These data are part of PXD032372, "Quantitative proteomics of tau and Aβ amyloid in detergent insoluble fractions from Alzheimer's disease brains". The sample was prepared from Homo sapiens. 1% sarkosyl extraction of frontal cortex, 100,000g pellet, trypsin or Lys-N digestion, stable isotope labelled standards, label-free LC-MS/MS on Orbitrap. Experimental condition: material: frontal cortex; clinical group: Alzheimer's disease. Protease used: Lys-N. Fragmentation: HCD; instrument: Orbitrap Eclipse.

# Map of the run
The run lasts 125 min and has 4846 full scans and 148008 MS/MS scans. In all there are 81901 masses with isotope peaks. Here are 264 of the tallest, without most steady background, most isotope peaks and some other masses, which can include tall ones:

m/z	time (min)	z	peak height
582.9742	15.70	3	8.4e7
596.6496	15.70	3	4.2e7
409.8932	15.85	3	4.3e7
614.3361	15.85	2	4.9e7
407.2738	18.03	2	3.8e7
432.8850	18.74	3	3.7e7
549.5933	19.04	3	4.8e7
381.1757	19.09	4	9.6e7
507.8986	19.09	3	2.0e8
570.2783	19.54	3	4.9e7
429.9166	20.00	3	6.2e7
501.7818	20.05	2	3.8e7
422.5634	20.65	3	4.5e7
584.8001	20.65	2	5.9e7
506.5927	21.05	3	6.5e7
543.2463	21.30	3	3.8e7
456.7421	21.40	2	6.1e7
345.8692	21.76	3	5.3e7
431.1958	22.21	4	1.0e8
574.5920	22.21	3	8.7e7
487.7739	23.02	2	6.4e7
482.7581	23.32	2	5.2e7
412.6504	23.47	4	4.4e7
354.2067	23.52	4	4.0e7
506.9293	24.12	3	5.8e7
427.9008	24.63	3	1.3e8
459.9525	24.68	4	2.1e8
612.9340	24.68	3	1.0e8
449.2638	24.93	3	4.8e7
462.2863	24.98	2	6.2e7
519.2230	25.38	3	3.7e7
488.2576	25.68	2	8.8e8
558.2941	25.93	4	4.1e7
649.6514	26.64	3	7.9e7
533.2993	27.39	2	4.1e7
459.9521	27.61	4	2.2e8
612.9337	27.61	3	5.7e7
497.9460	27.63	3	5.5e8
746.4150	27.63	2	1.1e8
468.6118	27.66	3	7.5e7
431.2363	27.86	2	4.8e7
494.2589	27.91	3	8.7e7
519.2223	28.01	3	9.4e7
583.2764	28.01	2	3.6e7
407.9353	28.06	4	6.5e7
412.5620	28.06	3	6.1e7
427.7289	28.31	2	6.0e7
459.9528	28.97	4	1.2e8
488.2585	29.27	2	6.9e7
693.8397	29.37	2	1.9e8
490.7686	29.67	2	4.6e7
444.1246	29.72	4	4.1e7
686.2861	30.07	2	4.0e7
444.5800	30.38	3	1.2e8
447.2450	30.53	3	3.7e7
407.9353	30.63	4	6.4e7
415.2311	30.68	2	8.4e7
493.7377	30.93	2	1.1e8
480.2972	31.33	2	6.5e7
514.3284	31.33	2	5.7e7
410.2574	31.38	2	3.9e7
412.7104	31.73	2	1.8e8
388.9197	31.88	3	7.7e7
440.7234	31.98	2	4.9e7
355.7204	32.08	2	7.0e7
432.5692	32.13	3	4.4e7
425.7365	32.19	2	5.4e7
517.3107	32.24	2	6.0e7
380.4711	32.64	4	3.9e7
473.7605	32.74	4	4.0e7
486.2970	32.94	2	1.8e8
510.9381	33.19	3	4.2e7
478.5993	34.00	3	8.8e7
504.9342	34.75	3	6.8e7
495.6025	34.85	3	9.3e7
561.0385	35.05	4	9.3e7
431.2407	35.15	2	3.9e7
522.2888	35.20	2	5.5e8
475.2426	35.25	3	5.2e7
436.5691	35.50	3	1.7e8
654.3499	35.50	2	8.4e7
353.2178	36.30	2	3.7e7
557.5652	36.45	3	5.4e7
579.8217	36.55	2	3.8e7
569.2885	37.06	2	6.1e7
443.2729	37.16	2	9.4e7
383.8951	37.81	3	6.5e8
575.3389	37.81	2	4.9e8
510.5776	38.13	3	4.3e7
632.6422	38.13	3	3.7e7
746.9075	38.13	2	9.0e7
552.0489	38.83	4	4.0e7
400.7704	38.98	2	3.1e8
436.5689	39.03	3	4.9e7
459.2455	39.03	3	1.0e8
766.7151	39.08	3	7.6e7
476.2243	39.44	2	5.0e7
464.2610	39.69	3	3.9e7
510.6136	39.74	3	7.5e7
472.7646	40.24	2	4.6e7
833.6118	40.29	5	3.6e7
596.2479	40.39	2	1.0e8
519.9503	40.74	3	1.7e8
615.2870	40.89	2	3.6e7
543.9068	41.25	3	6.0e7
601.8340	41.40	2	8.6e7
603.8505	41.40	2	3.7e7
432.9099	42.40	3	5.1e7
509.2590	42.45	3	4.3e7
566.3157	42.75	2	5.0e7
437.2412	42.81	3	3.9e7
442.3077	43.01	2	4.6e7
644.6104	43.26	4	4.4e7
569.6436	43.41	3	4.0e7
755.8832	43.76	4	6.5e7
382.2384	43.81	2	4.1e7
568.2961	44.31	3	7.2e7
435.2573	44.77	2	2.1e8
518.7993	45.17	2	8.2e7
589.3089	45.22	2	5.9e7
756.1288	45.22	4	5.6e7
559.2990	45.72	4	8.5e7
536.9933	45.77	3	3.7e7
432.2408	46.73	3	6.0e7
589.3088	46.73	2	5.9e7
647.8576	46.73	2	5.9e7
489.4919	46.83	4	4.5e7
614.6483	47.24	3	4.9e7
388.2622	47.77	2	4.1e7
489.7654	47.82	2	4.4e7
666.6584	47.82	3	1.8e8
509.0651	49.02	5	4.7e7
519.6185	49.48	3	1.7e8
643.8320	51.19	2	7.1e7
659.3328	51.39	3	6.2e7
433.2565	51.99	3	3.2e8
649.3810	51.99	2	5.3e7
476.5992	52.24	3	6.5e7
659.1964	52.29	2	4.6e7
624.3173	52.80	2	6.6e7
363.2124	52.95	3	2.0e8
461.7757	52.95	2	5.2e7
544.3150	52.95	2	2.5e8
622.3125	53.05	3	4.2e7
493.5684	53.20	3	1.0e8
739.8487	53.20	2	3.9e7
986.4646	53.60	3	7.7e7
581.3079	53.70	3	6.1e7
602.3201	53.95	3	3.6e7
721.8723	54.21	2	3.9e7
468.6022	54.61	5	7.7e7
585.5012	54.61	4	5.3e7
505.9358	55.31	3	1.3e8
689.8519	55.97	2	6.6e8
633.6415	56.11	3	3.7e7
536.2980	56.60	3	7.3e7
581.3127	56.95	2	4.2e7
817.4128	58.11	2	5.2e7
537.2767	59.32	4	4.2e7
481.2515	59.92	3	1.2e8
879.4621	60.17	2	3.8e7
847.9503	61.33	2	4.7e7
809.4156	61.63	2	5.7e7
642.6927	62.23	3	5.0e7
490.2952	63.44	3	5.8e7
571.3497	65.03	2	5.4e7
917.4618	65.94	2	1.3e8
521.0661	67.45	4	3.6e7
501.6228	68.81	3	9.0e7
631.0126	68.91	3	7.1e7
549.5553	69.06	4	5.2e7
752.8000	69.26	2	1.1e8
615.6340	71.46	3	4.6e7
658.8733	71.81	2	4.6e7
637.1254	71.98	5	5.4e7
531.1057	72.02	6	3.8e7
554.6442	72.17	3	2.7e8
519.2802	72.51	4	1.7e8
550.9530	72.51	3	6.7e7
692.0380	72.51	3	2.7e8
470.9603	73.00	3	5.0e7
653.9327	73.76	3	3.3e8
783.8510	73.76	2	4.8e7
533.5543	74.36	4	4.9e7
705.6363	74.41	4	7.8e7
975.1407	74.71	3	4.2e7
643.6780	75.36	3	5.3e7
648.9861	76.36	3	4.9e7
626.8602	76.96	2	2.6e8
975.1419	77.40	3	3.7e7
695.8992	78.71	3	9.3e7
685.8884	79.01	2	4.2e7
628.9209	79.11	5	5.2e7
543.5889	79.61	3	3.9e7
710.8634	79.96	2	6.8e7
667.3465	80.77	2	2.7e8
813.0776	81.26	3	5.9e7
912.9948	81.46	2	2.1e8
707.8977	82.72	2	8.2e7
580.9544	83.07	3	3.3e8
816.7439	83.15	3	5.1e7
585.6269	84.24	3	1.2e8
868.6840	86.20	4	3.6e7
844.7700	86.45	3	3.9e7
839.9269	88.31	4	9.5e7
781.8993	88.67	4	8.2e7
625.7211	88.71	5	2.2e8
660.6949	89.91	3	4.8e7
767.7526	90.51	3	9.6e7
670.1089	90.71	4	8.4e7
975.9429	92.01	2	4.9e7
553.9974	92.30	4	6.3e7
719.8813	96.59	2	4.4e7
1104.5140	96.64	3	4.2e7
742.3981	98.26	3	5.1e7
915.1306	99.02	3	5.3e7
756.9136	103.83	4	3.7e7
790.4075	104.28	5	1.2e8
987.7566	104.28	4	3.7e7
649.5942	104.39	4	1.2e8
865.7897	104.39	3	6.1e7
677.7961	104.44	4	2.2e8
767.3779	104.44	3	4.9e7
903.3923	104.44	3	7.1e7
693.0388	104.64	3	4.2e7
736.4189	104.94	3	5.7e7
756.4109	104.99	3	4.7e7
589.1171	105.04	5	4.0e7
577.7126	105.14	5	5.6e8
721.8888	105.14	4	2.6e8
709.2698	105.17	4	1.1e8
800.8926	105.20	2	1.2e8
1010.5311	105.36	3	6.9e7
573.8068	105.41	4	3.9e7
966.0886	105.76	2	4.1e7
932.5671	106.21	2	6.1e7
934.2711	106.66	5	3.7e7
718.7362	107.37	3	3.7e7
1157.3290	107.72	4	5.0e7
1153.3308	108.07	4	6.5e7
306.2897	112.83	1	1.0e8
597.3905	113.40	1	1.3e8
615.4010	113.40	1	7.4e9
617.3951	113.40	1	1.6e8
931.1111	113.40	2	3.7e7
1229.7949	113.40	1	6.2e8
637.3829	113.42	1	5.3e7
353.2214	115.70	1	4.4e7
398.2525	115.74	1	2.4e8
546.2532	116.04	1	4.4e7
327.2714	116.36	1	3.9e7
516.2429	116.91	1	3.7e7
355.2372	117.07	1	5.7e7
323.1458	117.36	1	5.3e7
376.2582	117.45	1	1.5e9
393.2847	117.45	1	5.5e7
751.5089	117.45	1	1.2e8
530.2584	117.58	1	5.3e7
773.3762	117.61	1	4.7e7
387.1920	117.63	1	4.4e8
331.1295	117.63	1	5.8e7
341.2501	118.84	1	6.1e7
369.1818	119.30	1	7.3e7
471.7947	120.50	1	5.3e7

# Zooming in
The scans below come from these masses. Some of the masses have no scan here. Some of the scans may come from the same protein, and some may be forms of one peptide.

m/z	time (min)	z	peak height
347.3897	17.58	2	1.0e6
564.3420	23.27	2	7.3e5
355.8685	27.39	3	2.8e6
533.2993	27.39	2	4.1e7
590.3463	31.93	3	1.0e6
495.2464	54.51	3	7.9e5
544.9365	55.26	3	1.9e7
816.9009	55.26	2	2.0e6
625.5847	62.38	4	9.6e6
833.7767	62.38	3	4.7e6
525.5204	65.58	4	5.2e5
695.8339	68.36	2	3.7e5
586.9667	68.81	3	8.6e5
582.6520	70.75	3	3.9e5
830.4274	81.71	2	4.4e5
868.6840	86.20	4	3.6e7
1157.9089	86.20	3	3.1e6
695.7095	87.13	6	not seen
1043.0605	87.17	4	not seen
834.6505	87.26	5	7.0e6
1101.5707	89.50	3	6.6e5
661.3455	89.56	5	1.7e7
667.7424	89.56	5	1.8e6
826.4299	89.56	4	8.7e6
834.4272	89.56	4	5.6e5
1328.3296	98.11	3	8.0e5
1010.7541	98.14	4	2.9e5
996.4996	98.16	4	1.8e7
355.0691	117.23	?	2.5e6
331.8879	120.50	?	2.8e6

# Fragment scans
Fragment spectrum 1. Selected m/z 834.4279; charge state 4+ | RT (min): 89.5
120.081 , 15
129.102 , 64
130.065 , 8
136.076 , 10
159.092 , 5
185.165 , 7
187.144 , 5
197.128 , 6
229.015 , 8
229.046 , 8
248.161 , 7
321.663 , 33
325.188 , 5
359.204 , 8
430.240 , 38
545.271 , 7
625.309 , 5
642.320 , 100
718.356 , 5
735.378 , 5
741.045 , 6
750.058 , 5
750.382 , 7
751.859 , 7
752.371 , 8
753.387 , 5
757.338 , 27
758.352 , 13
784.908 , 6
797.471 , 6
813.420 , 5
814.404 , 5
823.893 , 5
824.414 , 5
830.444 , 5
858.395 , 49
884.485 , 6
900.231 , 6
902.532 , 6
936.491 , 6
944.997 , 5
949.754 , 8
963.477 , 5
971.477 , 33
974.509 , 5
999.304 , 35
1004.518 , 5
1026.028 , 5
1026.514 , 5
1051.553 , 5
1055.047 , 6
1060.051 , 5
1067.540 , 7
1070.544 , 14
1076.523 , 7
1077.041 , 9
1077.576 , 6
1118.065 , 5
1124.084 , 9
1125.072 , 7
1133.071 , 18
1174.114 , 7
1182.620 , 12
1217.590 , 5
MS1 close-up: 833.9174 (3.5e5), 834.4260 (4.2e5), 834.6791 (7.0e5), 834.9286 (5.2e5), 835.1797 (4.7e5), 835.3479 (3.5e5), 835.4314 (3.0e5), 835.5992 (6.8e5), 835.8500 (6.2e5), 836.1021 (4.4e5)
Identified fragments:
y(3): 359.204
y(4): 430.240
y(5): 545.271
y(6): 642.320
y(6)^2: 321.663
y(7): 757.338
y(8): 858.395
y(9): 971.477
y(10): 1070.544
y(18)^2: 974.509
b(7): 797.471
b(8): 884.485
b(10): 1217.590
b(13)^2: 751.859
b(15)^2: 823.893
b(18)^2: 1026.028
b(19)^2: 1076.523
b(20)^2: 1133.071
b(21)^2: 1182.620
b(19)-18^2: 1067.540
b(20)-18^2: 1124.084
b(21)-17^2: 1174.114
imm(Y): 136.076
imm(W): 159.092
Peptide candidates:
- KNRPTSISW[+31.9898]DGLDSGKLYTLVLTDPDAPSR (prob. 0.85)
Source protein: Phosphatidylethanolamine-binding protein 1 (PEBP1, P30086)

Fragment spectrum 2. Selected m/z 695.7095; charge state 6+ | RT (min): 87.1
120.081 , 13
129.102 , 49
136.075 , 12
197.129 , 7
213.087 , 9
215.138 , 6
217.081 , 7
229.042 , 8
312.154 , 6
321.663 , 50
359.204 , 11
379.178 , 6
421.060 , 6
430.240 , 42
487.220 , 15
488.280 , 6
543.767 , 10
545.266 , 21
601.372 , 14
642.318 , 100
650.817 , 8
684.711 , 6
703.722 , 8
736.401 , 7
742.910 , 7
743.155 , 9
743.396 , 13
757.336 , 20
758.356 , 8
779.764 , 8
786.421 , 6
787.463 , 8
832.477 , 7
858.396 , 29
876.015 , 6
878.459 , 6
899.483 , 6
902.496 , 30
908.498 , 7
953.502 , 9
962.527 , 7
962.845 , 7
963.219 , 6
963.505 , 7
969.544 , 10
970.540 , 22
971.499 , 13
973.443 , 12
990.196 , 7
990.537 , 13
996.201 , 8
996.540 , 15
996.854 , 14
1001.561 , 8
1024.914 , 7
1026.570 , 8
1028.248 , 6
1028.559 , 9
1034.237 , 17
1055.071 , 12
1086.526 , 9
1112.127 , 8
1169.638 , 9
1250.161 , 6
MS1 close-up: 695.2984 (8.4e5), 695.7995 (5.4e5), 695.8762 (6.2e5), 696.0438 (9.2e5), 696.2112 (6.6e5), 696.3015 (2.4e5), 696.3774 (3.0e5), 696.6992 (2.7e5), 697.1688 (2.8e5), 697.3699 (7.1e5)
Against scan 1, the neutral mass is about 834.53 Da heavier. Recurring here: scan 1's y(3), y(4), y(5), y(6), y(6)^2, y(7) and y(8).
Identified fragments:
y(3): 359.204
y(4): 430.240
y(5): 545.266
y(6): 642.318
y(6)^2: 321.663
y(7): 757.336
y(7)^2: 379.178
y(8): 858.396
b(16)^2: 876.015
b(18)^2: 1026.570
b(18)^3: 684.711
b(19)^2: 1055.071
b(19)^3: 703.722
b(21)^3: 779.764
b(26)^3: 962.527
b(27)^3: 996.201
int(LT-18): 197.129
int(DP): 213.087
int(LT): 215.138
int(TD): 217.081
imm(Y): 136.075
b(27)^3 isotope: 996.540
Peptide candidates:
- KVLTPTQVKNRPTSISWDGLDSGKLYTLVLTDPDAPSR (prob. 0.90)
Source protein: Phosphatidylethanolamine-binding protein 1 (PEBP1, P30086)

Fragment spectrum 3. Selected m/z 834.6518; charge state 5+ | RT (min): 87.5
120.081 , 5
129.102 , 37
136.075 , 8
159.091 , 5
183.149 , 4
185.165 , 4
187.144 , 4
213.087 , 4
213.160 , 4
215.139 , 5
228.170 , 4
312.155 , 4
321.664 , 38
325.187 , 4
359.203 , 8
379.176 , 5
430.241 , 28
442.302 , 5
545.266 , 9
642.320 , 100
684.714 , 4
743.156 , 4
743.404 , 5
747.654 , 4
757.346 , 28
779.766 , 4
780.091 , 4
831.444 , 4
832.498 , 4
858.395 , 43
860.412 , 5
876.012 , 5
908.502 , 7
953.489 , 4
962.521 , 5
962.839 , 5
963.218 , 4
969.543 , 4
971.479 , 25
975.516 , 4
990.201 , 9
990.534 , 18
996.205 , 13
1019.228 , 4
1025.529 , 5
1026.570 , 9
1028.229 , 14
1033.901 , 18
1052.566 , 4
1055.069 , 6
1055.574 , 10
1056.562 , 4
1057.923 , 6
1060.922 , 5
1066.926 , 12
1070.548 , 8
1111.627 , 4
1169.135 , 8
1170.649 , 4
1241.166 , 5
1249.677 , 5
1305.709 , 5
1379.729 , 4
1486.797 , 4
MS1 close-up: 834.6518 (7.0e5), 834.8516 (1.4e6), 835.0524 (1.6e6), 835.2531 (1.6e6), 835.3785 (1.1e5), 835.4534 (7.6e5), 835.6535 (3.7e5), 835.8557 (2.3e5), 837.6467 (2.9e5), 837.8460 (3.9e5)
The same neutral mass as scan 2, in a different charge state and at about the same time. The peaks in common include scan 2's y(3), y(4), y(5), y(6), y(6)^2, y(7), y(7)^2 and y(8).
Identified fragments:
y(3): 359.203
y(4): 430.241
y(5): 545.266
y(6): 642.320
y(6)^2: 321.664
y(7): 757.346
y(7)^2: 379.176
y(8): 858.395
y(9): 971.479
y(10): 1070.548
b(2): 228.170
b(4): 442.302
b(15)^2: 832.498
b(16)^2: 876.012
b(18)^2: 1026.570
b(18)^3: 684.714
b(19)^2: 1055.069
b(20)^2: 1111.627
b(21)^2: 1169.135
b(21)^3: 779.766
b(23)^2: 1241.166
b(26)^3: 962.521
b(27)^3: 996.205
b(28)^3: 1033.901
b(29)^3: 1066.926
int(VL-28): 185.165
int(LT-28): 187.144
int(DP): 213.087
int(VL): 213.160
int(LT): 215.139
imm(Y): 136.075
imm(W): 159.091
b(19)^2 isotope: 1055.574
Peptide candidates:
- KVLTPTQVKNRPTSISWDGLDSGKLYTLVLTDPDAPSR (prob. 0.99)
Source protein: Phosphatidylethanolamine-binding protein 1 (PEBP1, P30086)

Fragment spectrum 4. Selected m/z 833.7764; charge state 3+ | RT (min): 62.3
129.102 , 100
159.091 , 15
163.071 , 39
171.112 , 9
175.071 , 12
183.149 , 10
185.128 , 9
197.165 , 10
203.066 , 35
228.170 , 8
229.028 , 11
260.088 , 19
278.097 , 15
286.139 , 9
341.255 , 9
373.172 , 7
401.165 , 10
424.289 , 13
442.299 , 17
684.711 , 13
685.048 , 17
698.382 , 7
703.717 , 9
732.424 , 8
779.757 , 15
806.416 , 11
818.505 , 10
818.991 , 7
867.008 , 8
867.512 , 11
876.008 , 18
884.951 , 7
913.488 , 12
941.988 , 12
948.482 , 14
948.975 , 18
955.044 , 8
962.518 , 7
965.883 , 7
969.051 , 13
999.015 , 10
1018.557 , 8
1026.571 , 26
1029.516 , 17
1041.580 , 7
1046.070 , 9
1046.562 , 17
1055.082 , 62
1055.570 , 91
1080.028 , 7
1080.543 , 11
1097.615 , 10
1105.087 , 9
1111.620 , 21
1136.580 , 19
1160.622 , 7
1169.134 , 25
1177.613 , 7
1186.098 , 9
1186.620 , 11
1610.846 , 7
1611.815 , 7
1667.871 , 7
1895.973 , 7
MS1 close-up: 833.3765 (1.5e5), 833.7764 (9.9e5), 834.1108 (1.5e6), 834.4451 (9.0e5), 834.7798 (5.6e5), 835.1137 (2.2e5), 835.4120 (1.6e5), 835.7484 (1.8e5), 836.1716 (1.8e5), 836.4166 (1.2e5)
Against scan 2, the neutral mass is about 1669.91 Da lighter. The peaks in common include that scan's b(16)^2, b(18)^2 and b(19)^2.
Identified fragments:
y(2): 163.071
y(3): 278.097
y(19)^2: 1029.516
y(20)^2: 1080.028
y(21)^2: 1136.580
y(22)^2: 1186.098
b(2): 228.170
b(3): 341.255
b(4): 442.299
b(13)^2: 732.424
b(16)^2: 876.008
b(17)^2: 969.051
b(18)^2: 1026.571
b(19)^2: 1055.082
b(20)^2: 1111.620
b(21)^2: 1169.134
y(3)-18: 260.088
y(4)-18: 373.172
y(22)-17^2: 1177.613
b(4)-18: 424.289
b(16)-18^2: 867.008
b(16)-17^2: 867.512
b(19)-18^2: 1046.070
b(19)-17^2: 1046.562
b(21)-17^2: 1160.622
int(GL): 171.112
int(DS-28): 175.071
int(DS): 203.066
int(PTS): 286.139
int(DGLD): 401.165
imm(W): 159.091
Peptide candidates:
- KVLTPTQVKNRPTSISWDGLDSG (prob. 0.99)
Source protein: Phosphatidylethanolamine-binding protein 1 (PEBP1, P30086)

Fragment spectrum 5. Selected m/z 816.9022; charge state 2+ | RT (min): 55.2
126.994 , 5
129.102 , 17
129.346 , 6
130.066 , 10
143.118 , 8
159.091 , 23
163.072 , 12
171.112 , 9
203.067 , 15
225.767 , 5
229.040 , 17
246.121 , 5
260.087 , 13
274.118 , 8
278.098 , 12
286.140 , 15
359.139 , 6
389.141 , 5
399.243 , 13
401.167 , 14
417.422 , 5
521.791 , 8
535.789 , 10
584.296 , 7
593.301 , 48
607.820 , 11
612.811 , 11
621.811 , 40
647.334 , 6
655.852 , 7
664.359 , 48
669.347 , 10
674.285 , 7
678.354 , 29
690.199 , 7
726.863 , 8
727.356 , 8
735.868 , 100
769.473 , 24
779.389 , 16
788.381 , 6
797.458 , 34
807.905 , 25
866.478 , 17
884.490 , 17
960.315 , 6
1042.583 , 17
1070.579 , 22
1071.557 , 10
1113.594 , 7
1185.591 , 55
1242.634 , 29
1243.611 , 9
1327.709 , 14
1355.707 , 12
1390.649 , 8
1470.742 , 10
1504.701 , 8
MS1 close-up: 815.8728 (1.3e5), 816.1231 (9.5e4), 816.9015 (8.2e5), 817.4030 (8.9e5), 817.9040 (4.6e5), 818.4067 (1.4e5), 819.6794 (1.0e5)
Compared with scan 4, this peptide measures about 866.52 Da lighter. The peaks in common include that scan's y(2) and y(3). Shifted by that mass, divided by the ion's charge: scan 4's b(17)^2 to 535.789 (b(9)^2 here), b(18)^2 to 593.301 (b(10)^2 here), b(19)^2 to 621.811 (b(11)^2 here), b(20)^2 to 678.354 (b(12)^2 here), b(21)^2 to 735.868 (b(13)^2 here).
Identified fragments:
y(2): 163.072
y(3): 278.098
y(13): 1390.649
y(14): 1504.701
b(3): 399.243
b(7): 797.458
b(8): 884.490
b(9): 1070.579
b(9)^2: 535.789
b(10): 1185.591
b(10)^2: 593.301
b(11): 1242.634
b(11)^2: 621.811
b(12): 1355.707
b(12)^2: 678.354
b(13): 1470.742
b(13)^2: 735.868
b(14)^2: 779.389
y(3)-18: 260.087
b(8)-18: 866.478
b(10)-18^2: 584.296
b(11)-18^2: 612.811
b(12)-18^2: 669.347
b(13)-18^2: 726.863
b(13)-17^2: 727.356
a(9): 1042.583
a(12): 1327.709
precursor-18^2: 807.905
int(GL-28): 143.118
int(GL): 171.112
int(DS): 203.067
int(SW-28): 246.121
int(SW): 274.118
int(PTS): 286.140
int(SWD): 389.141
int(DGLD): 401.167
imm(W): 159.091
Peptide candidates:
- KNRPTSISWDGLDSG (prob. 0.99)
Source protein: Phosphatidylethanolamine-binding protein 1 (PEBP1, P30086)

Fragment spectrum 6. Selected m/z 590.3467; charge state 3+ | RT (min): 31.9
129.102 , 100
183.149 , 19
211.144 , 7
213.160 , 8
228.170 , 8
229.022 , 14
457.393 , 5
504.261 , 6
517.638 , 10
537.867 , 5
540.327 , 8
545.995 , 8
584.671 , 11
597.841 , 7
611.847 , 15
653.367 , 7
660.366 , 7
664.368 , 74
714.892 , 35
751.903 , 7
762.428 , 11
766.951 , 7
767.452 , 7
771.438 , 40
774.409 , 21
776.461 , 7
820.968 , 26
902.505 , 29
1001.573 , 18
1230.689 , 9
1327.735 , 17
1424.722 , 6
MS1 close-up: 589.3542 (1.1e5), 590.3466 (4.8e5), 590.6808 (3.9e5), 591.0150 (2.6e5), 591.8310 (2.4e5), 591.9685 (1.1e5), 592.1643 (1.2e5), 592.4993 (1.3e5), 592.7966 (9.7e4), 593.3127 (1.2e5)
Relative to scan 4, this peptide measures about 730.29 Da lighter. The peaks in common include that scan's b(2). Shifted by that mass, divided by the ion's charge: that scan's y(19)^2 to 664.368 (y(12)^2 here), y(20)^2 to 714.892 (y(13)^2 here), y(21)^2 to 771.438 (y(14)^2 here), y(22)^2 to 820.968 (y(15)^2 here).
Identified fragments:
y(5): 504.261
y(6): 660.366
y(7): 774.409
y(8): 902.505
y(9): 1001.573
y(11): 1230.689
y(12): 1327.735
y(12)^2: 664.368
y(13)^2: 714.892
y(14)^2: 771.438
y(15)^2: 820.968
b(2): 228.170
y(14)-18^2: 762.428
b(2)-17: 211.144
b(14)-18^2: 766.951
precursor-17^3: 584.671
int(VL): 213.160
b(14)-18^2 isotope: 767.452
Peptide candidates:
- KVLTPTQVKNRPTSIS (prob. 0.99)
Source protein: Phosphatidylethanolamine-binding protein 1 (PEBP1, P30086)

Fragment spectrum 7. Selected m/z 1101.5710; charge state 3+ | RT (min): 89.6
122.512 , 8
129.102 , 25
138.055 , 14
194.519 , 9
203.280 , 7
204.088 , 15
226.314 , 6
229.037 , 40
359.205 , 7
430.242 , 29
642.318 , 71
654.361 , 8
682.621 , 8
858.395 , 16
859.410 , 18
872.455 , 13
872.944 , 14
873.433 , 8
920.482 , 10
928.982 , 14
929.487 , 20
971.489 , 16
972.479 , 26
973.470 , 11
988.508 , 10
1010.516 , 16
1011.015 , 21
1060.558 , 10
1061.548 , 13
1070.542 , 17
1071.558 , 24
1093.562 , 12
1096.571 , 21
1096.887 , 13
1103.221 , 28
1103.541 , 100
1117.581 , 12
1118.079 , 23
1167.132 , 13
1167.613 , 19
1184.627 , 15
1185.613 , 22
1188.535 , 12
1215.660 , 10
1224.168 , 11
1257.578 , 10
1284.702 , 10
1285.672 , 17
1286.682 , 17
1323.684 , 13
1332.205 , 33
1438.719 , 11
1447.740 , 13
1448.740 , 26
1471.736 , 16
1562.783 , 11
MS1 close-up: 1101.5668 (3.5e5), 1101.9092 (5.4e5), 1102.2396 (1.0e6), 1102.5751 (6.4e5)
Compared with scan 1, this peptide measures about 31.99 Da lighter. The peaks in common include scan 1's y(3), y(4), y(6), y(8), y(9) and y(10). Moved by the same mass: that scan's b(10) to 1185.613.
Identified fragments:
y(3): 359.205
y(4): 430.242
y(6): 642.318
y(8): 858.395
y(9): 971.489
y(10): 1070.542
y(12): 1284.702
y(13): 1447.740
b(10): 1185.613
b(19)^2: 1060.558
b(10)-18: 1167.613
Peptide candidates:
- KNRPTSISWDGLDSGKLYTLVLTDPDAPSR (prob. 0.90)
Source protein: Phosphatidylethanolamine-binding protein 1 (PEBP1, P30086)

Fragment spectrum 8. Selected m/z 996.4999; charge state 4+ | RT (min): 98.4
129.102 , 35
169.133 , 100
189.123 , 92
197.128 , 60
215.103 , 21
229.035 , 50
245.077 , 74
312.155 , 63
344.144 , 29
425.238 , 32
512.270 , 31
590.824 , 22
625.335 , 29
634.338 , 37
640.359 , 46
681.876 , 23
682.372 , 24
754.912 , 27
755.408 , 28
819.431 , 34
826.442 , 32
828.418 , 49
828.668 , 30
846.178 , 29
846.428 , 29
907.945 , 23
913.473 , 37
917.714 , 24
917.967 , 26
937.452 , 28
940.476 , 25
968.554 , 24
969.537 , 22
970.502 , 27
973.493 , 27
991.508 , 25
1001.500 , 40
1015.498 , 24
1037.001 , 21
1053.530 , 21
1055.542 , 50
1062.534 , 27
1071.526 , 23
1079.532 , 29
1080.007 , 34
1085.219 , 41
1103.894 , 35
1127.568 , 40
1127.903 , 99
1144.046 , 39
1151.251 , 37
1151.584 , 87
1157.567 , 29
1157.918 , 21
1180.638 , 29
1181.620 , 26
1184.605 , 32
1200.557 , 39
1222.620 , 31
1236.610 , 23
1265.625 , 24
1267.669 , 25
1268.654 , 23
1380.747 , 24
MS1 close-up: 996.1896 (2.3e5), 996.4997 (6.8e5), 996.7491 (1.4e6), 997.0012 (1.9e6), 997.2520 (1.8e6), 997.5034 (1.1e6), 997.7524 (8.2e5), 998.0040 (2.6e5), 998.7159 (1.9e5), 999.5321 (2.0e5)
Identified fragments:
y(2): 189.123
y(32)^3: 1157.918
b(2): 197.128
b(3): 312.155
b(4): 425.238
b(5): 512.270
b(6): 640.359
b(7): 826.442
b(8): 913.473
b(9): 970.502
b(11): 1180.638
b(11)^2: 590.824
b(12): 1267.669
b(12)^2: 634.338
b(13): 1380.747
b(14)^2: 754.912
b(15)^2: 819.431
b(30)^3: 1103.894
b(31)^3: 1127.568
b(32)^3: 1151.251
b(34)^3: 1222.620
b(35)^3: 1265.625
b(12)-18^2: 625.335
b(13)-18^2: 681.876
b(13)-17^2: 682.372
b(17)-17^2: 917.967
a(2): 169.133
int(VD): 215.103
int(DE): 245.077
int(EVD): 344.144
b(14)^2 isotope: 755.408
b(31)^3 isotope: 1127.903
b(32)^3 isotope: 1151.584
Peptide candidates:
- PVDLSKWSGPLSLQEVDEQPQHPLHVTYAGAAVDELG (prob. 0.99)
Source protein: Phosphatidylethanolamine-binding protein 1 (PEBP1, P30086)

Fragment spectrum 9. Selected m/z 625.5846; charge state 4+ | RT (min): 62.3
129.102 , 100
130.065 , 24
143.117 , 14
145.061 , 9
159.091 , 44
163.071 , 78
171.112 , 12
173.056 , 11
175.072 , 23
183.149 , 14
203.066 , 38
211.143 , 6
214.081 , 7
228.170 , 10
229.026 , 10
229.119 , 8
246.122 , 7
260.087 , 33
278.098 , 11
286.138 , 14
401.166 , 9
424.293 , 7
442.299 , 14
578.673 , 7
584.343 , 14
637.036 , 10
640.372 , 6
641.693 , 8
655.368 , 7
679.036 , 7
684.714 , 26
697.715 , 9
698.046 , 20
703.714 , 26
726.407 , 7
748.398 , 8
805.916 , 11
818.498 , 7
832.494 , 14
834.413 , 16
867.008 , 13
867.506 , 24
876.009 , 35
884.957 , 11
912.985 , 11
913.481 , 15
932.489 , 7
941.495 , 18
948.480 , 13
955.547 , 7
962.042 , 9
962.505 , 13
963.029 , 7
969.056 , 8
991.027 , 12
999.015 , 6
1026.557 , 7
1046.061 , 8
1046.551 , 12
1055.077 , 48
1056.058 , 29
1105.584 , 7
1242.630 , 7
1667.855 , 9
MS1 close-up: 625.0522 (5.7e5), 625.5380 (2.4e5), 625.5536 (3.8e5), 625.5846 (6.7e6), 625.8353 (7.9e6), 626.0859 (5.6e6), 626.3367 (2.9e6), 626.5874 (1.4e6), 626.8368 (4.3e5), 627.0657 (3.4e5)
Same neutral mass as scan 4, at another charge and at about the same time. Recurring here: that scan's b(2), b(4), b(16)^2, b(17)^2, b(18)^2, b(19)^2, y(2) and y(3).
Identified fragments:
y(2): 163.071
y(3): 278.098
b(2): 228.170
b(4): 442.299
b(15)^2: 832.494
b(16)^2: 876.009
b(16)^3: 584.343
b(17)^2: 969.056
b(18)^2: 1026.557
b(18)^3: 684.714
b(19)^2: 1055.077
b(19)^3: 703.714
y(2)-18: 145.061
y(3)-18: 260.087
b(2)-17: 211.143
b(4)-18: 424.293
b(16)-18^2: 867.008
b(16)-17^2: 867.506
b(19)-18^2: 1046.061
b(19)-17^2: 1046.551
int(GL-28): 143.117
int(GL): 171.112
int(DG): 173.056
int(DS-28): 175.072
int(DS): 203.066
int(LD): 229.119
int(PTS): 286.138
int(DGLD): 401.166
imm(W): 159.091
Peptide candidates:
- KVLTPTQVKNRPTSISWDGLDSG (prob. 0.90)
Source protein: Phosphatidylethanolamine-binding protein 1 (PEBP1, P30086)

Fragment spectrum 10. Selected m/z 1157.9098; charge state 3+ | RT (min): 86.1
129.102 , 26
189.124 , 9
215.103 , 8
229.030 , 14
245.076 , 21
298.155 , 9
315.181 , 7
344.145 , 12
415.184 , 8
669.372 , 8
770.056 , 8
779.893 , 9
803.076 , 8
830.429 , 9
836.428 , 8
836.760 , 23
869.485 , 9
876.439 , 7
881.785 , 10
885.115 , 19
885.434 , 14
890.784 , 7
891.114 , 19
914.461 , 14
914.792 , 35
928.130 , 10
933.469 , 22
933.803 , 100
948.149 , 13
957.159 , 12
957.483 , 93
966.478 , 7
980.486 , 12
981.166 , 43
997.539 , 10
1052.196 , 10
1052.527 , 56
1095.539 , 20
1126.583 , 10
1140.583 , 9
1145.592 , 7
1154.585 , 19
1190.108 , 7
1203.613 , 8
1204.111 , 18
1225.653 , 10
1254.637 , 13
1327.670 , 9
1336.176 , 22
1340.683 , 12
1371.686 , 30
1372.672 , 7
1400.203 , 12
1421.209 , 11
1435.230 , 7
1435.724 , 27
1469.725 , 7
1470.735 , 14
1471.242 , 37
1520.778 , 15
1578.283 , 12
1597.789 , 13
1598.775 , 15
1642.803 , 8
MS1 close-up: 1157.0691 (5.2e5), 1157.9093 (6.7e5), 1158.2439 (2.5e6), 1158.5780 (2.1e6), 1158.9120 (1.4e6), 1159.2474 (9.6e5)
Relative to scan 8, the neutral mass is about 511.26 Da lighter. Shared peaks include scan 8's y(2). Shifted by that mass: that scan's b(7) to 315.181 (b(2) here), b(11) to 669.372 (b(6) here), b(13) to 869.485 (b(8) here).
Identified fragments:
y(2): 189.124
b(2): 315.181
b(6): 669.372
b(8): 869.485
b(9): 997.539
b(10): 1126.583
b(11): 1225.653
b(12): 1340.683
b(13): 1469.725
b(14): 1597.789
b(17)^2: 980.486
b(21)^2: 1203.613
b(26)^2: 1435.230
b(27)^2: 1470.735
y(4)-18: 415.184
b(2)-17: 298.155
b(21)^2 isotope: 1204.111
b(27)^2 isotope: 1471.242
Peptide candidates:
- KWSGPLSLQEVDEQPQHPLHVTYAGAAVDELG (prob. 0.90)
Source protein: Phosphatidylethanolamine-binding protein 1 (PEBP1, P30086)

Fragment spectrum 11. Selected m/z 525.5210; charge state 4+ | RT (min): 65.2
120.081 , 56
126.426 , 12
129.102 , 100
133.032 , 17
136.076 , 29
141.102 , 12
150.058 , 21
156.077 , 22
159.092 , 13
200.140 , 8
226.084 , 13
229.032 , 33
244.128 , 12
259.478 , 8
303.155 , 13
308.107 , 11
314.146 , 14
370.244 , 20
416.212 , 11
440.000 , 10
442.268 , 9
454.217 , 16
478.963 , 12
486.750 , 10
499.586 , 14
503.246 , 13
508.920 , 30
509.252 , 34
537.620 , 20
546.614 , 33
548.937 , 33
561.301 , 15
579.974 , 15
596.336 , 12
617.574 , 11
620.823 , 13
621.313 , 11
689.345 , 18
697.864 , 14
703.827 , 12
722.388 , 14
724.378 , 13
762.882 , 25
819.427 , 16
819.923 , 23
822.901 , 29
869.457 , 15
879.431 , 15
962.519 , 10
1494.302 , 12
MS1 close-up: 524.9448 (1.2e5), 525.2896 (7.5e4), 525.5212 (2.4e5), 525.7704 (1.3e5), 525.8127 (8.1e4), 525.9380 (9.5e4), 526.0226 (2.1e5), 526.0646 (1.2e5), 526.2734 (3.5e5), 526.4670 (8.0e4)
Identified fragments:
y(1): 150.058
y(6): 722.388
b(2): 244.128
b(9)^2: 620.823
b(10)^2: 689.345
b(11)^2: 762.882
b(11)^3: 508.920
b(12)^2: 819.427
b(12)^3: 546.614
imm(F): 120.081
imm(Y): 136.076
imm(W): 159.092
b(11)^3 isotope: 509.252
b(12)^2 isotope: 819.923
Peptide candidates:
- KDPKYREWHHFLVVNM (prob. 0.90)
Source protein: Phosphatidylethanolamine-binding protein 1 (PEBP1, P30086)

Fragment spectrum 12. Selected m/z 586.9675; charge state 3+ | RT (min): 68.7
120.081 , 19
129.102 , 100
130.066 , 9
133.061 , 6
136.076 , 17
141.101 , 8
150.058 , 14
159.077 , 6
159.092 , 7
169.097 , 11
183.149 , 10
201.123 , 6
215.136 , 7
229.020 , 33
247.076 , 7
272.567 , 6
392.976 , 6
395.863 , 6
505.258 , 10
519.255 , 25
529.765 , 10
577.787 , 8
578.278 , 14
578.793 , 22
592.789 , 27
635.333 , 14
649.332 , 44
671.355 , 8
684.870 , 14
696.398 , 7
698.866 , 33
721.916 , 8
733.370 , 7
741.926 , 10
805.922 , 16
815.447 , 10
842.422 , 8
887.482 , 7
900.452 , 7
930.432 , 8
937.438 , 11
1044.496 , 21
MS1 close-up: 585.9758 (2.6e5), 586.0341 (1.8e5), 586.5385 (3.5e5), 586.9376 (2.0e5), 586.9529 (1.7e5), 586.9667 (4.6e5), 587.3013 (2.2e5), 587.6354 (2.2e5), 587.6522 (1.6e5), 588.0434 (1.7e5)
Against scan 11, this peptide measures about 340.17 Da lighter. Shared peaks include that scan's y(1). Moved by the same mass, divided by the ion's charge: scan 11's b(10)^2 to 519.255 (b(7)^2 here), b(11)^2 to 592.789 (b(8)^2 here), b(12)^2 to 649.332 (b(9)^2 here).
Identified fragments:
y(1): 150.058
b(6): 900.452
b(7)^2: 519.255
b(8)^2: 592.789
b(9)^2: 649.332
b(10)^2: 698.866
y(2)-17: 247.076
y(7)-17: 842.422
imm(F): 120.081
imm(Y): 136.076
imm(W): 159.092
Peptide candidates:
- KYREWHHFLVVNM (prob. 0.99)
Source protein: Phosphatidylethanolamine-binding protein 1 (PEBP1, P30086)

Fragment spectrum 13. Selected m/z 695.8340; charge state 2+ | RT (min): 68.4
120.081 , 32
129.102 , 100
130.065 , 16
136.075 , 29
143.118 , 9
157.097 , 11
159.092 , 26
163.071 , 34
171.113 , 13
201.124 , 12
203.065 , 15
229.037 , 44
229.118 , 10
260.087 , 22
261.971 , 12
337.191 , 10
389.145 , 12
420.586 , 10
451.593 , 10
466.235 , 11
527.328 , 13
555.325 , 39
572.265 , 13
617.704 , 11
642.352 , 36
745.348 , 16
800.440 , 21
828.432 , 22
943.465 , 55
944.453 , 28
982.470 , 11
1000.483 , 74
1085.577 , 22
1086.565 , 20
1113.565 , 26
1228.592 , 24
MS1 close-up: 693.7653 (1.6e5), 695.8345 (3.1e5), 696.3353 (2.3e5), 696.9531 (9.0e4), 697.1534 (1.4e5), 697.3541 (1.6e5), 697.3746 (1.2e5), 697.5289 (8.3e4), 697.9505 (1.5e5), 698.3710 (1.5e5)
Against scan 5, this peptide measures about 242.14 Da lighter. The peaks in common include that scan's y(2). Shifted by that mass: scan 5's b(7) to 555.325 (b(5) here), b(8) to 642.352 (b(6) here), b(9) to 828.432 (b(7) here), b(10) to 943.465 (b(8) here), b(11) to 1000.483 (b(9) here).
Identified fragments:
y(2): 163.071
b(5): 555.325
b(6): 642.352
b(7): 828.432
b(8): 943.465
b(9): 1000.483
b(10): 1113.565
b(11): 1228.592
y(3)-18: 260.087
b(9)-18: 982.470
a(5): 527.328
a(7): 800.440
a(10): 1085.577
int(GL-28): 143.118
int(GL): 171.113
int(SI): 201.124
int(DS): 203.065
int(LD): 229.118
int(SWD): 389.145
imm(W): 159.092
Peptide candidates:
- RPTSISWDGLDSG (prob. 0.99)
Source protein: Phosphatidylethanolamine-binding protein 1 (PEBP1, P30086)

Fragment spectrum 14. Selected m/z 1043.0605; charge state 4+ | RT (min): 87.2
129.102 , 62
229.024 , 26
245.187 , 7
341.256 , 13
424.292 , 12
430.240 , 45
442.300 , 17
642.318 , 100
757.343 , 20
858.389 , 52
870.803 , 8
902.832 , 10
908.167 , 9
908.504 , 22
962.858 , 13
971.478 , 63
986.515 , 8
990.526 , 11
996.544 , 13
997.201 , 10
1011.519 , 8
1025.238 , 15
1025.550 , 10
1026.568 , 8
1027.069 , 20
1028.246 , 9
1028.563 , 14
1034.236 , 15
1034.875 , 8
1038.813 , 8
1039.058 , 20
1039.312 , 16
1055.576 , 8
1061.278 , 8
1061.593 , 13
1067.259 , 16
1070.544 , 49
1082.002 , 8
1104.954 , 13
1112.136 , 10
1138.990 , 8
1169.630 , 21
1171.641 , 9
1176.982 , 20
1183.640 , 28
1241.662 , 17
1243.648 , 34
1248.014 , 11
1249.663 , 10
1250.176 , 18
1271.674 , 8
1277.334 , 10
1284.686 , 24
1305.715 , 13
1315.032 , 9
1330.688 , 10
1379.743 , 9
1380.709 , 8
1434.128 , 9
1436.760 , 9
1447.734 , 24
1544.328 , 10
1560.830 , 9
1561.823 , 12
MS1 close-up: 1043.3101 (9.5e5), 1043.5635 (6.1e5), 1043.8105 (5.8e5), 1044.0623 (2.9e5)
Same neutral mass as scan 2, in a different charge state and at about the same time. Shared peaks include that scan's b(18)^2, y(4), y(6), y(7) and y(8).
Identified fragments:
y(4): 430.240
y(6): 642.318
y(7): 757.343
y(8): 858.389
y(9): 971.478
y(10): 1070.544
y(11): 1183.640
y(12): 1284.686
y(13): 1447.734
y(14): 1560.830
b(3): 341.256
b(4): 442.300
b(18)^2: 1026.568
b(25)^3: 908.167
b(4)-18: 424.292
precursor-17^4: 1038.813
b(25)^3 isotope: 908.504
precursor-17^4 isotope: 1039.058
precursor-17^4 2nd isotope: 1039.312
y(14) isotope: 1561.823
Peptide candidates:
- KVLTPTQVKNRPTSISWDGLDSGKLYTLVLTDPDAPSR (prob. 0.90)
Source protein: Phosphatidylethanolamine-binding protein 1 (PEBP1, P30086)

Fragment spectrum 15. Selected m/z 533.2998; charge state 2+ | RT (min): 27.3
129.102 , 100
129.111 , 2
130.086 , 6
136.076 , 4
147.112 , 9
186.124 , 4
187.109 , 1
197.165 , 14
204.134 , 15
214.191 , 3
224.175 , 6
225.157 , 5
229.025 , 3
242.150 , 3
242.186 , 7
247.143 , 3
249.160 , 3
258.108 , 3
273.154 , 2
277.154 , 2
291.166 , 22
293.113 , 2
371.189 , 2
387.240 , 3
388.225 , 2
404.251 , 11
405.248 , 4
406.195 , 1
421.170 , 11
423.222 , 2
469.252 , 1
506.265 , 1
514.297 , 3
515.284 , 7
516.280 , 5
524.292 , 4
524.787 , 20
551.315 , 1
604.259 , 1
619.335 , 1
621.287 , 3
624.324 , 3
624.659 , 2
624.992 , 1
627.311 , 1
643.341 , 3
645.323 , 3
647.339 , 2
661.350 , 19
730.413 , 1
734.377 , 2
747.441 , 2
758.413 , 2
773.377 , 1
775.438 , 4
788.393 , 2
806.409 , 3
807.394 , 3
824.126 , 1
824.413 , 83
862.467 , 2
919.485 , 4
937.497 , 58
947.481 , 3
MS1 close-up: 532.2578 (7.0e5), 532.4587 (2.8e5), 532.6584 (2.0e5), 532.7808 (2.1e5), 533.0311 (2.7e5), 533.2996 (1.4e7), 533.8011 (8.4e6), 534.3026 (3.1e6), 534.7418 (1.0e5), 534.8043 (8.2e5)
Identified fragments:
y(1): 147.112
y(2): 204.134
y(3): 291.166
y(4): 404.251
y(6): 661.350
y(7): 824.413
y(8): 937.497
y(8)^2: 469.252
b(2): 242.186
b(3): 405.248
b(6): 775.438
b(6)^2: 388.225
b(7): 862.467
b(8): 919.485
y(1)-18: 129.102
y(1)-17: 130.086
y(2)-18: 186.124
y(2)-17: 187.109
y(3)-18: 273.154
y(5)-18: 514.297
y(5)-17: 515.284
y(6)-18: 643.341
y(7)-18: 806.409
y(7)-17: 807.394
b(2)-18: 224.175
b(2)-17: 225.157
b(3)-18: 387.240
b(4)-18: 516.280
b(5)-17: 645.323
b(6)-17: 758.413
b(7)-17^2: 423.222
a(2): 214.191
a(6): 747.441
precursor-18^2: 524.292
precursor-17^2: 524.787
int(QL): 242.150
int(LY-28): 249.160
int(EQ): 258.108
int(LY): 277.154
int(YE): 293.113
int(EQL): 371.189
int(LYE): 406.195
int(YEQ): 421.170
imm(Y): 136.076
Peptide candidates:
- KLYEQLSGK (prob. 0.99)
Source protein: Phosphatidylethanolamine-binding protein 1 (PEBP1, P30086)

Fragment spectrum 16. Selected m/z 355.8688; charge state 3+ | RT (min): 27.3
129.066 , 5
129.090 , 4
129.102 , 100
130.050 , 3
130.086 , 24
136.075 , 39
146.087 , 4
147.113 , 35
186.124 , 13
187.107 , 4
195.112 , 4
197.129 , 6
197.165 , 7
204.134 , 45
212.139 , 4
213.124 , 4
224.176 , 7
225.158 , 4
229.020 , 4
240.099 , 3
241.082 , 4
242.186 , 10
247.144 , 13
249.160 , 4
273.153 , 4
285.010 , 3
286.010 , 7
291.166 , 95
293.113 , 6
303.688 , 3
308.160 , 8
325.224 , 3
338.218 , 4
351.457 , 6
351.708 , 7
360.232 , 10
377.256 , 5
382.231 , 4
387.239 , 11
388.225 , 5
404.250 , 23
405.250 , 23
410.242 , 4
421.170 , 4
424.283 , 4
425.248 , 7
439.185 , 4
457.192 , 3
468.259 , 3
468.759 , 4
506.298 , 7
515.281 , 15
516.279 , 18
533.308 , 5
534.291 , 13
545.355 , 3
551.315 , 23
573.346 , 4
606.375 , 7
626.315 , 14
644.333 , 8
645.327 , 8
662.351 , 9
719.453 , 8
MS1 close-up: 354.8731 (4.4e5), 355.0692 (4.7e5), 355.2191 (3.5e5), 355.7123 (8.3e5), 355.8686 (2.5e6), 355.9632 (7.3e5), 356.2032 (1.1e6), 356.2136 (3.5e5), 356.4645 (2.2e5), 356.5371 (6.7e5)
Same neutral mass as scan 15, at another charge and at about the same time. Shared peaks include that scan's b(2), b(3), b(6)^2, y(1), y(2), y(3) and y(4).
Identified fragments:
y(1): 147.113
y(2): 204.134
y(3): 291.166
y(3)^2: 146.087
y(4): 404.250
b(2): 242.186
b(3): 405.250
b(4): 534.291
b(5): 662.351
b(6)^2: 388.225
y(1)-18: 129.102
y(1)-17: 130.086
y(2)-18: 186.124
y(2)-17: 187.107
y(3)-18: 273.153
y(5)-17: 515.281
b(2)-18: 224.176
b(2)-17: 225.158
b(3)-18: 387.239
b(4)-18: 516.279
b(5)-17: 645.327
a(3): 377.256
a(4): 506.298
int(YE): 293.113
int(YEQ): 421.170
imm(Y): 136.075
Peptide candidates:
- KLYEQLSGK (prob. 0.99)
Source protein: Phosphatidylethanolamine-binding protein 1 (PEBP1, P30086)

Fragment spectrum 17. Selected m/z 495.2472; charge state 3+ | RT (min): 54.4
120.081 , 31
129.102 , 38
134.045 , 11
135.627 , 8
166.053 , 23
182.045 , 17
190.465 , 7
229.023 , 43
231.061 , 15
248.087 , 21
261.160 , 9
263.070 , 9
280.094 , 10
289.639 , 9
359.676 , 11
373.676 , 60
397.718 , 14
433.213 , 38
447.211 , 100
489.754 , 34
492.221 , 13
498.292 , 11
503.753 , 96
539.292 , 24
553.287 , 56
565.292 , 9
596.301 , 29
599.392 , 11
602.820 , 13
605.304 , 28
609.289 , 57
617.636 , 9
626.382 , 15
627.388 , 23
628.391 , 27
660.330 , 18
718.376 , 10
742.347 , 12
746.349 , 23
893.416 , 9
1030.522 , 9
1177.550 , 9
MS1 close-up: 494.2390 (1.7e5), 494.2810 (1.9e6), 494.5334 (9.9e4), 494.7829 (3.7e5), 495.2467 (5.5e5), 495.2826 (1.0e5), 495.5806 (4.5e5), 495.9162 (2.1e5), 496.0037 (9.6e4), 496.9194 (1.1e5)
Identified fragments:
y(1): 166.053
y(2): 280.094
b(4): 609.289
b(5): 746.349
b(5)^2: 373.676
b(6): 893.416
b(6)^2: 447.211
b(7)^2: 503.753
b(8)^2: 553.287
b(9)^2: 602.820
y(2)-17: 263.070
int(FL): 261.160
imm(F): 120.081
Peptide candidates:
- REWHHFLVVNM[+15.9949] (prob. 0.99)
Source protein: Phosphatidylethanolamine-binding protein 1 (PEBP1, P30086)

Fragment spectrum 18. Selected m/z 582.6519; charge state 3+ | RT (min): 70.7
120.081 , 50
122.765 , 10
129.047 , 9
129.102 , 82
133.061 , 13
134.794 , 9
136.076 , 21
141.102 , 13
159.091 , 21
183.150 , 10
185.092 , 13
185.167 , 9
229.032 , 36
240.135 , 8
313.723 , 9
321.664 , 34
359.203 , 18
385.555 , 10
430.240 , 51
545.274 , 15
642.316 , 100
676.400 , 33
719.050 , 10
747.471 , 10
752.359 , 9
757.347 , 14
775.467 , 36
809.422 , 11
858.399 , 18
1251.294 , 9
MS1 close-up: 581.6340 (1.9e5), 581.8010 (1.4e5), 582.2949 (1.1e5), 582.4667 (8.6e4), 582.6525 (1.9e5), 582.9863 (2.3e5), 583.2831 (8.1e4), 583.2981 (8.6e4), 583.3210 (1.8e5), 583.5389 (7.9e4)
Relative to scan 7, this peptide measures about 1556.76 Da lighter. Shared peaks include that scan's y(3), y(4), y(6) and y(8).
Identified fragments:
y(3): 359.203
y(4): 430.240
y(5): 545.274
y(6): 642.316
y(6)^2: 321.664
y(7): 757.347
y(8): 858.399
b(6): 676.400
b(7): 775.467
b(3)-18^2: 141.102
a(7): 747.471
int(PS): 185.092
imm(Y): 136.076
Peptide candidates:
- GKLYTLVLTDPDAPSR (prob. 0.99)
Source protein: Phosphatidylethanolamine-binding protein 1 (PEBP1, P30086)

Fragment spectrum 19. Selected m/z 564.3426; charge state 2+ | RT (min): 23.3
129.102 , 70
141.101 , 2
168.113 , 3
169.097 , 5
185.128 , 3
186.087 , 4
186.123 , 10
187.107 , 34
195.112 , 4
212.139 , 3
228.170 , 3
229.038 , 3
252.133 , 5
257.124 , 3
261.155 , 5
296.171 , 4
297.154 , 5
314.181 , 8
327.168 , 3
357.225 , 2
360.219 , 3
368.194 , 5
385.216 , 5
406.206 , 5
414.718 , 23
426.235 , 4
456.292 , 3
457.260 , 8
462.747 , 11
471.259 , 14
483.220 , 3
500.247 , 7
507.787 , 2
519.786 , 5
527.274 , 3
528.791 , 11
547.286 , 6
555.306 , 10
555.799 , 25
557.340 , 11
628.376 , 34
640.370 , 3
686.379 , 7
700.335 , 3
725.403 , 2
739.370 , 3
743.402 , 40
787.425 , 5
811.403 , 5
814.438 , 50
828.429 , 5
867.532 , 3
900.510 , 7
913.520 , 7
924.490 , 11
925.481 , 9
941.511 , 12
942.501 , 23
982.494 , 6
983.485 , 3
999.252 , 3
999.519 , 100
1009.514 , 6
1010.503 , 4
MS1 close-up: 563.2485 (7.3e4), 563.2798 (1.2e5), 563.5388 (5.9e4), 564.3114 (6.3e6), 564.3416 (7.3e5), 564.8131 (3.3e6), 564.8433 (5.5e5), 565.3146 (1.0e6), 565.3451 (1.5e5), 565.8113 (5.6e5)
Relative to scan 6, this peptide measures about 641.35 Da lighter. Recurring here: scan 6's b(2). Moved by the same mass: that scan's y(8) to 261.155 (y(2) here), y(9) to 360.219 (y(3) here), y(12) to 686.379 (y(6) here).
Identified fragments:
y(2): 261.155
y(3): 360.219
y(6): 686.379
y(7): 787.425
y(8): 900.510
b(2): 228.170
b(8): 867.532
y(4)-17: 471.259
y(7)-18^2: 385.216
Peptide candidates:
- KVLTPTQVKN (prob. 0.75)
Source protein: Phosphatidylethanolamine-binding protein 1 (PEBP1, P30086), if the peptide is right

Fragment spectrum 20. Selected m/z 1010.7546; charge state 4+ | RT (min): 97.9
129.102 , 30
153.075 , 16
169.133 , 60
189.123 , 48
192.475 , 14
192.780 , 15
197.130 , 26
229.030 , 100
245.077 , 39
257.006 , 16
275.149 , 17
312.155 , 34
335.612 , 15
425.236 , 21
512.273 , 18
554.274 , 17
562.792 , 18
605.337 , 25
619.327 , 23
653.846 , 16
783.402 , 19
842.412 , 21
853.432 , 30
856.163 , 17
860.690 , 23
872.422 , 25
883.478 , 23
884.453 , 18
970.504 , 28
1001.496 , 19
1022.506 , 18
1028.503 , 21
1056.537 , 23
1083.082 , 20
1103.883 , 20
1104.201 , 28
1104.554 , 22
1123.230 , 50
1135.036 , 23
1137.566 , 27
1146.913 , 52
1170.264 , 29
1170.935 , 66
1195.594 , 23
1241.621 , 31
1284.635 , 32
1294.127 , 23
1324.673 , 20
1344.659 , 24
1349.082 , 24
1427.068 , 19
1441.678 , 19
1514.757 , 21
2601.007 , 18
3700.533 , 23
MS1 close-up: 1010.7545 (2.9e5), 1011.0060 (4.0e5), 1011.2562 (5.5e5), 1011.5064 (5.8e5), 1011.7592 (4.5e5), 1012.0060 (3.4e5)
Identified fragments:
y(2): 189.123
b(2): 197.130
b(3): 312.155
b(4): 425.236
b(5): 512.273
b(7): 883.478
b(8): 970.504
b(10)^2: 562.792
b(11)^2: 619.327
b(12): 1324.673
b(29)^3: 1103.883
b(32)^3: 1170.264
b(34)^3: 1241.621
b(35)^3: 1284.635
b(10)-17^2: 554.274
b(12)-18^2: 653.846
a(2): 169.133
Peptide candidates:
- PVDLSK[+57.0215]WSGPLSLQEVDEQPQHPLHVTYAGAAVDELG (prob. 0.35)
Source protein: Phosphatidylethanolamine-binding protein 1 (PEBP1, P30086), if the peptide is right

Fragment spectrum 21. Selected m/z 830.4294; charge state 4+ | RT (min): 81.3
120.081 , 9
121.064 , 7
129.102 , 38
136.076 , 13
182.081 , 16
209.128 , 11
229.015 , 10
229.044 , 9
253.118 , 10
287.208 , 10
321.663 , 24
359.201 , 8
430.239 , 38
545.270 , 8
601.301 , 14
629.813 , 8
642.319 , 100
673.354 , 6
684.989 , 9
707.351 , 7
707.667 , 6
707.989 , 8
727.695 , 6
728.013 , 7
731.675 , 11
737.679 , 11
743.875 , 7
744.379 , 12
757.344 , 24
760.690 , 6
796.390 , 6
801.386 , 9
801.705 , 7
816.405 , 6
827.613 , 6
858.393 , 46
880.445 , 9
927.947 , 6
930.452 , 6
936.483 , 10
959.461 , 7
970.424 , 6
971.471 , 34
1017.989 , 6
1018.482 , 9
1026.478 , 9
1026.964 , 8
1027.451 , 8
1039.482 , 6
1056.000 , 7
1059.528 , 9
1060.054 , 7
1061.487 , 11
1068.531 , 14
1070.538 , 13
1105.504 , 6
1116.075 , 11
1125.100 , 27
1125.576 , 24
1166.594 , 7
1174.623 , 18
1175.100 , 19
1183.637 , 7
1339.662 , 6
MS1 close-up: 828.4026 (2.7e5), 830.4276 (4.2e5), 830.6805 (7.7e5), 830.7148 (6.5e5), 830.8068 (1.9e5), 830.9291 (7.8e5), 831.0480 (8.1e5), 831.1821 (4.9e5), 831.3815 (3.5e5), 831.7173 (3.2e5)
Identified fragments:
y(3): 359.201
y(4): 430.239
y(5): 545.270
y(6): 642.319
y(6)^2: 321.663
y(7): 757.344
y(8): 858.393
y(9): 971.471
y(10): 1070.538
y(11): 1183.637
b(10)^2: 601.301
b(11)^2: 629.813
b(13)^2: 743.875
b(17)^2: 936.483
b(19)^2: 1068.531
b(20)^2: 1125.100
b(21)^2: 1174.623
y(11)-17: 1166.594
b(19)-18^2: 1059.528
b(20)-18^2: 1116.075
imm(Y): 136.076
b(13)^2 isotope: 744.379
Peptide candidates:
- KNRPTSISW[+15.9949]DGLDSGKLYTLVLTDPDAPSR (prob. 0.20)
- KNRP[+15.9949]TSISWDGLDSGKLYTLVLTDPDAPSR (prob. 0.15)
Source protein: Phosphatidylethanolamine-binding protein 1 (PEBP1, P30086), if the peptide is right

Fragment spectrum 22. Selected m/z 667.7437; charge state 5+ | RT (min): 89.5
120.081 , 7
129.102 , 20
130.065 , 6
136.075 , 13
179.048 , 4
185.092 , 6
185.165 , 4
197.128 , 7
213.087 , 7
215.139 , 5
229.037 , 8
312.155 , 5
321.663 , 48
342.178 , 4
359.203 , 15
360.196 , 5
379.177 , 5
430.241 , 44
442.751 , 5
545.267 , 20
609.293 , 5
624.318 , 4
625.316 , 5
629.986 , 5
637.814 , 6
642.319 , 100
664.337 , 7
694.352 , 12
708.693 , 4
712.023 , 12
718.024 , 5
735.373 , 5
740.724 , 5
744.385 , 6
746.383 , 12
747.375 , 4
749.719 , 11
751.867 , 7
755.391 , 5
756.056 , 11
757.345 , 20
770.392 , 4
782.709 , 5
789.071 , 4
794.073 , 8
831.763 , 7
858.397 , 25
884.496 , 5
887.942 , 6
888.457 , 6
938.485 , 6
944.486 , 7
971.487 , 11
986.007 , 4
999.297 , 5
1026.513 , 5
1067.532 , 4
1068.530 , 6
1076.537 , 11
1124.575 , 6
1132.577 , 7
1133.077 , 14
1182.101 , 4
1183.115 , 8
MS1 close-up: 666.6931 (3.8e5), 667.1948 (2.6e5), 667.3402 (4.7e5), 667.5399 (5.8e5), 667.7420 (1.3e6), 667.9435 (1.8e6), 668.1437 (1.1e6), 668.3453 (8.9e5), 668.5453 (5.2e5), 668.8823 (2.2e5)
The same neutral mass as scan 1, in a different charge state and at about the same time. The peaks in common include that scan's y(3), y(4), y(5), y(6), y(6)^2, y(7), y(8) and y(9).
Identified fragments:
y(3): 359.203
y(4): 430.241
y(5): 545.267
y(6): 642.319
y(6)^2: 321.663
y(7): 757.345
y(7)^2: 379.177
y(8): 858.397
y(9): 971.487
b(8): 884.496
b(8)^2: 442.751
b(10)^2: 609.293
b(11)^2: 637.814
b(12)^2: 694.352
b(13)^2: 751.867
b(16)^2: 887.942
b(17)^2: 944.486
b(17)^3: 629.986
b(19)^2: 1076.537
b(19)^3: 718.024
b(20)^2: 1133.077
y(3)-17: 342.178
y(6)-18: 624.318
b(19)-18^2: 1067.532
b(20)-17^2: 1124.575
precursor-17^5: 664.337
int(PS): 185.092
int(TL-18): 197.128
int(DP): 213.087
int(TL): 215.139
imm(Y): 136.075
Peptide candidates:
- KNRPTSISW[+31.9898]DGLDSGKLYTLVLTDPDAPSR (prob. 0.90)
Source protein: Phosphatidylethanolamine-binding protein 1 (PEBP1, P30086)

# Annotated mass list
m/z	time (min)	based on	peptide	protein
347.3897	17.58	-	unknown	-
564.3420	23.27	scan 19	KVLTPTQVKN (uncertain)	PEBP1, if the peptide is right
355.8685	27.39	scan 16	KLYEQLSGK	PEBP1
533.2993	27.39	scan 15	KLYEQLSGK	PEBP1
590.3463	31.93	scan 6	KVLTPTQVKNRPTSIS	PEBP1
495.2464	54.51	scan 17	REWHHFLVVNM[+15.9949]	PEBP1
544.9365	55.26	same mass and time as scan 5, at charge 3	KNRPTSISWDGLDSG	PEBP1
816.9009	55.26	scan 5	KNRPTSISWDGLDSG	PEBP1
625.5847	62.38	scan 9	KVLTPTQVKNRPTSISWDGLDSG	PEBP1
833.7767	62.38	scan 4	KVLTPTQVKNRPTSISWDGLDSG	PEBP1
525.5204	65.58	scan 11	KDPKYREWHHFLVVNM	PEBP1
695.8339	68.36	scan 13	RPTSISWDGLDSG	PEBP1
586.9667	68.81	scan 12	KYREWHHFLVVNM	PEBP1
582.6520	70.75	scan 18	GKLYTLVLTDPDAPSR	PEBP1
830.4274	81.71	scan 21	KNRPTSISW[+15.9949]DGLDSGKLYTLVLTDPDAPSR (only a guess)	PEBP1, if the peptide is right
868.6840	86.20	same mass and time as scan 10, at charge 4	KWSGPLSLQEVDEQPQHPLHVTYAGAAVDELG	PEBP1
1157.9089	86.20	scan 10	KWSGPLSLQEVDEQPQHPLHVTYAGAAVDELG	PEBP1
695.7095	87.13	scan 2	KVLTPTQVKNRPTSISWDGLDSGKLYTLVLTDPDAPSR	PEBP1
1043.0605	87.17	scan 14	KVLTPTQVKNRPTSISWDGLDSGKLYTLVLTDPDAPSR	PEBP1
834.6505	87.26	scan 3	KVLTPTQVKNRPTSISWDGLDSGKLYTLVLTDPDAPSR	PEBP1
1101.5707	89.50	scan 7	KNRPTSISWDGLDSGKLYTLVLTDPDAPSR	PEBP1
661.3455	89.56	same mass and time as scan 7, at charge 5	KNRPTSISWDGLDSGKLYTLVLTDPDAPSR	PEBP1
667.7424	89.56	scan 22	KNRPTSISW[+31.9898]DGLDSGKLYTLVLTDPDAPSR	PEBP1
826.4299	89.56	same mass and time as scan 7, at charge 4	KNRPTSISWDGLDSGKLYTLVLTDPDAPSR	PEBP1
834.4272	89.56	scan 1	KNRPTSISW[+31.9898]DGLDSGKLYTLVLTDPDAPSR	PEBP1
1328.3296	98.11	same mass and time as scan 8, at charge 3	PVDLSKWSGPLSLQEVDEQPQHPLHVTYAGAAVDELG	PEBP1
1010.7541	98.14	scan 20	PVDLSK[+57.0215]WSGPLSLQEVDEQPQHPLHVTYAGAAVDELG (only a guess)	PEBP1, if the peptide is right
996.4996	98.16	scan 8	PVDLSKWSGPLSLQEVDEQPQHPLHVTYAGAAVDELG	PEBP1
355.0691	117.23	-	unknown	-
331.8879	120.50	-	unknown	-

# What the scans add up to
- Scans 1, 2, 3, 4, 5, 6, 7, 8, 9, 10, 11, 12, 13, 14, 15, 16, 17, 18 and 22: 13 peptides of Phosphatidylethanolamine-binding protein 1 (PEBP1, P30086). These scans cover residues 2-92 and 179-187 of its 187 residues. Scans 19, 20 and 21 may belong here too.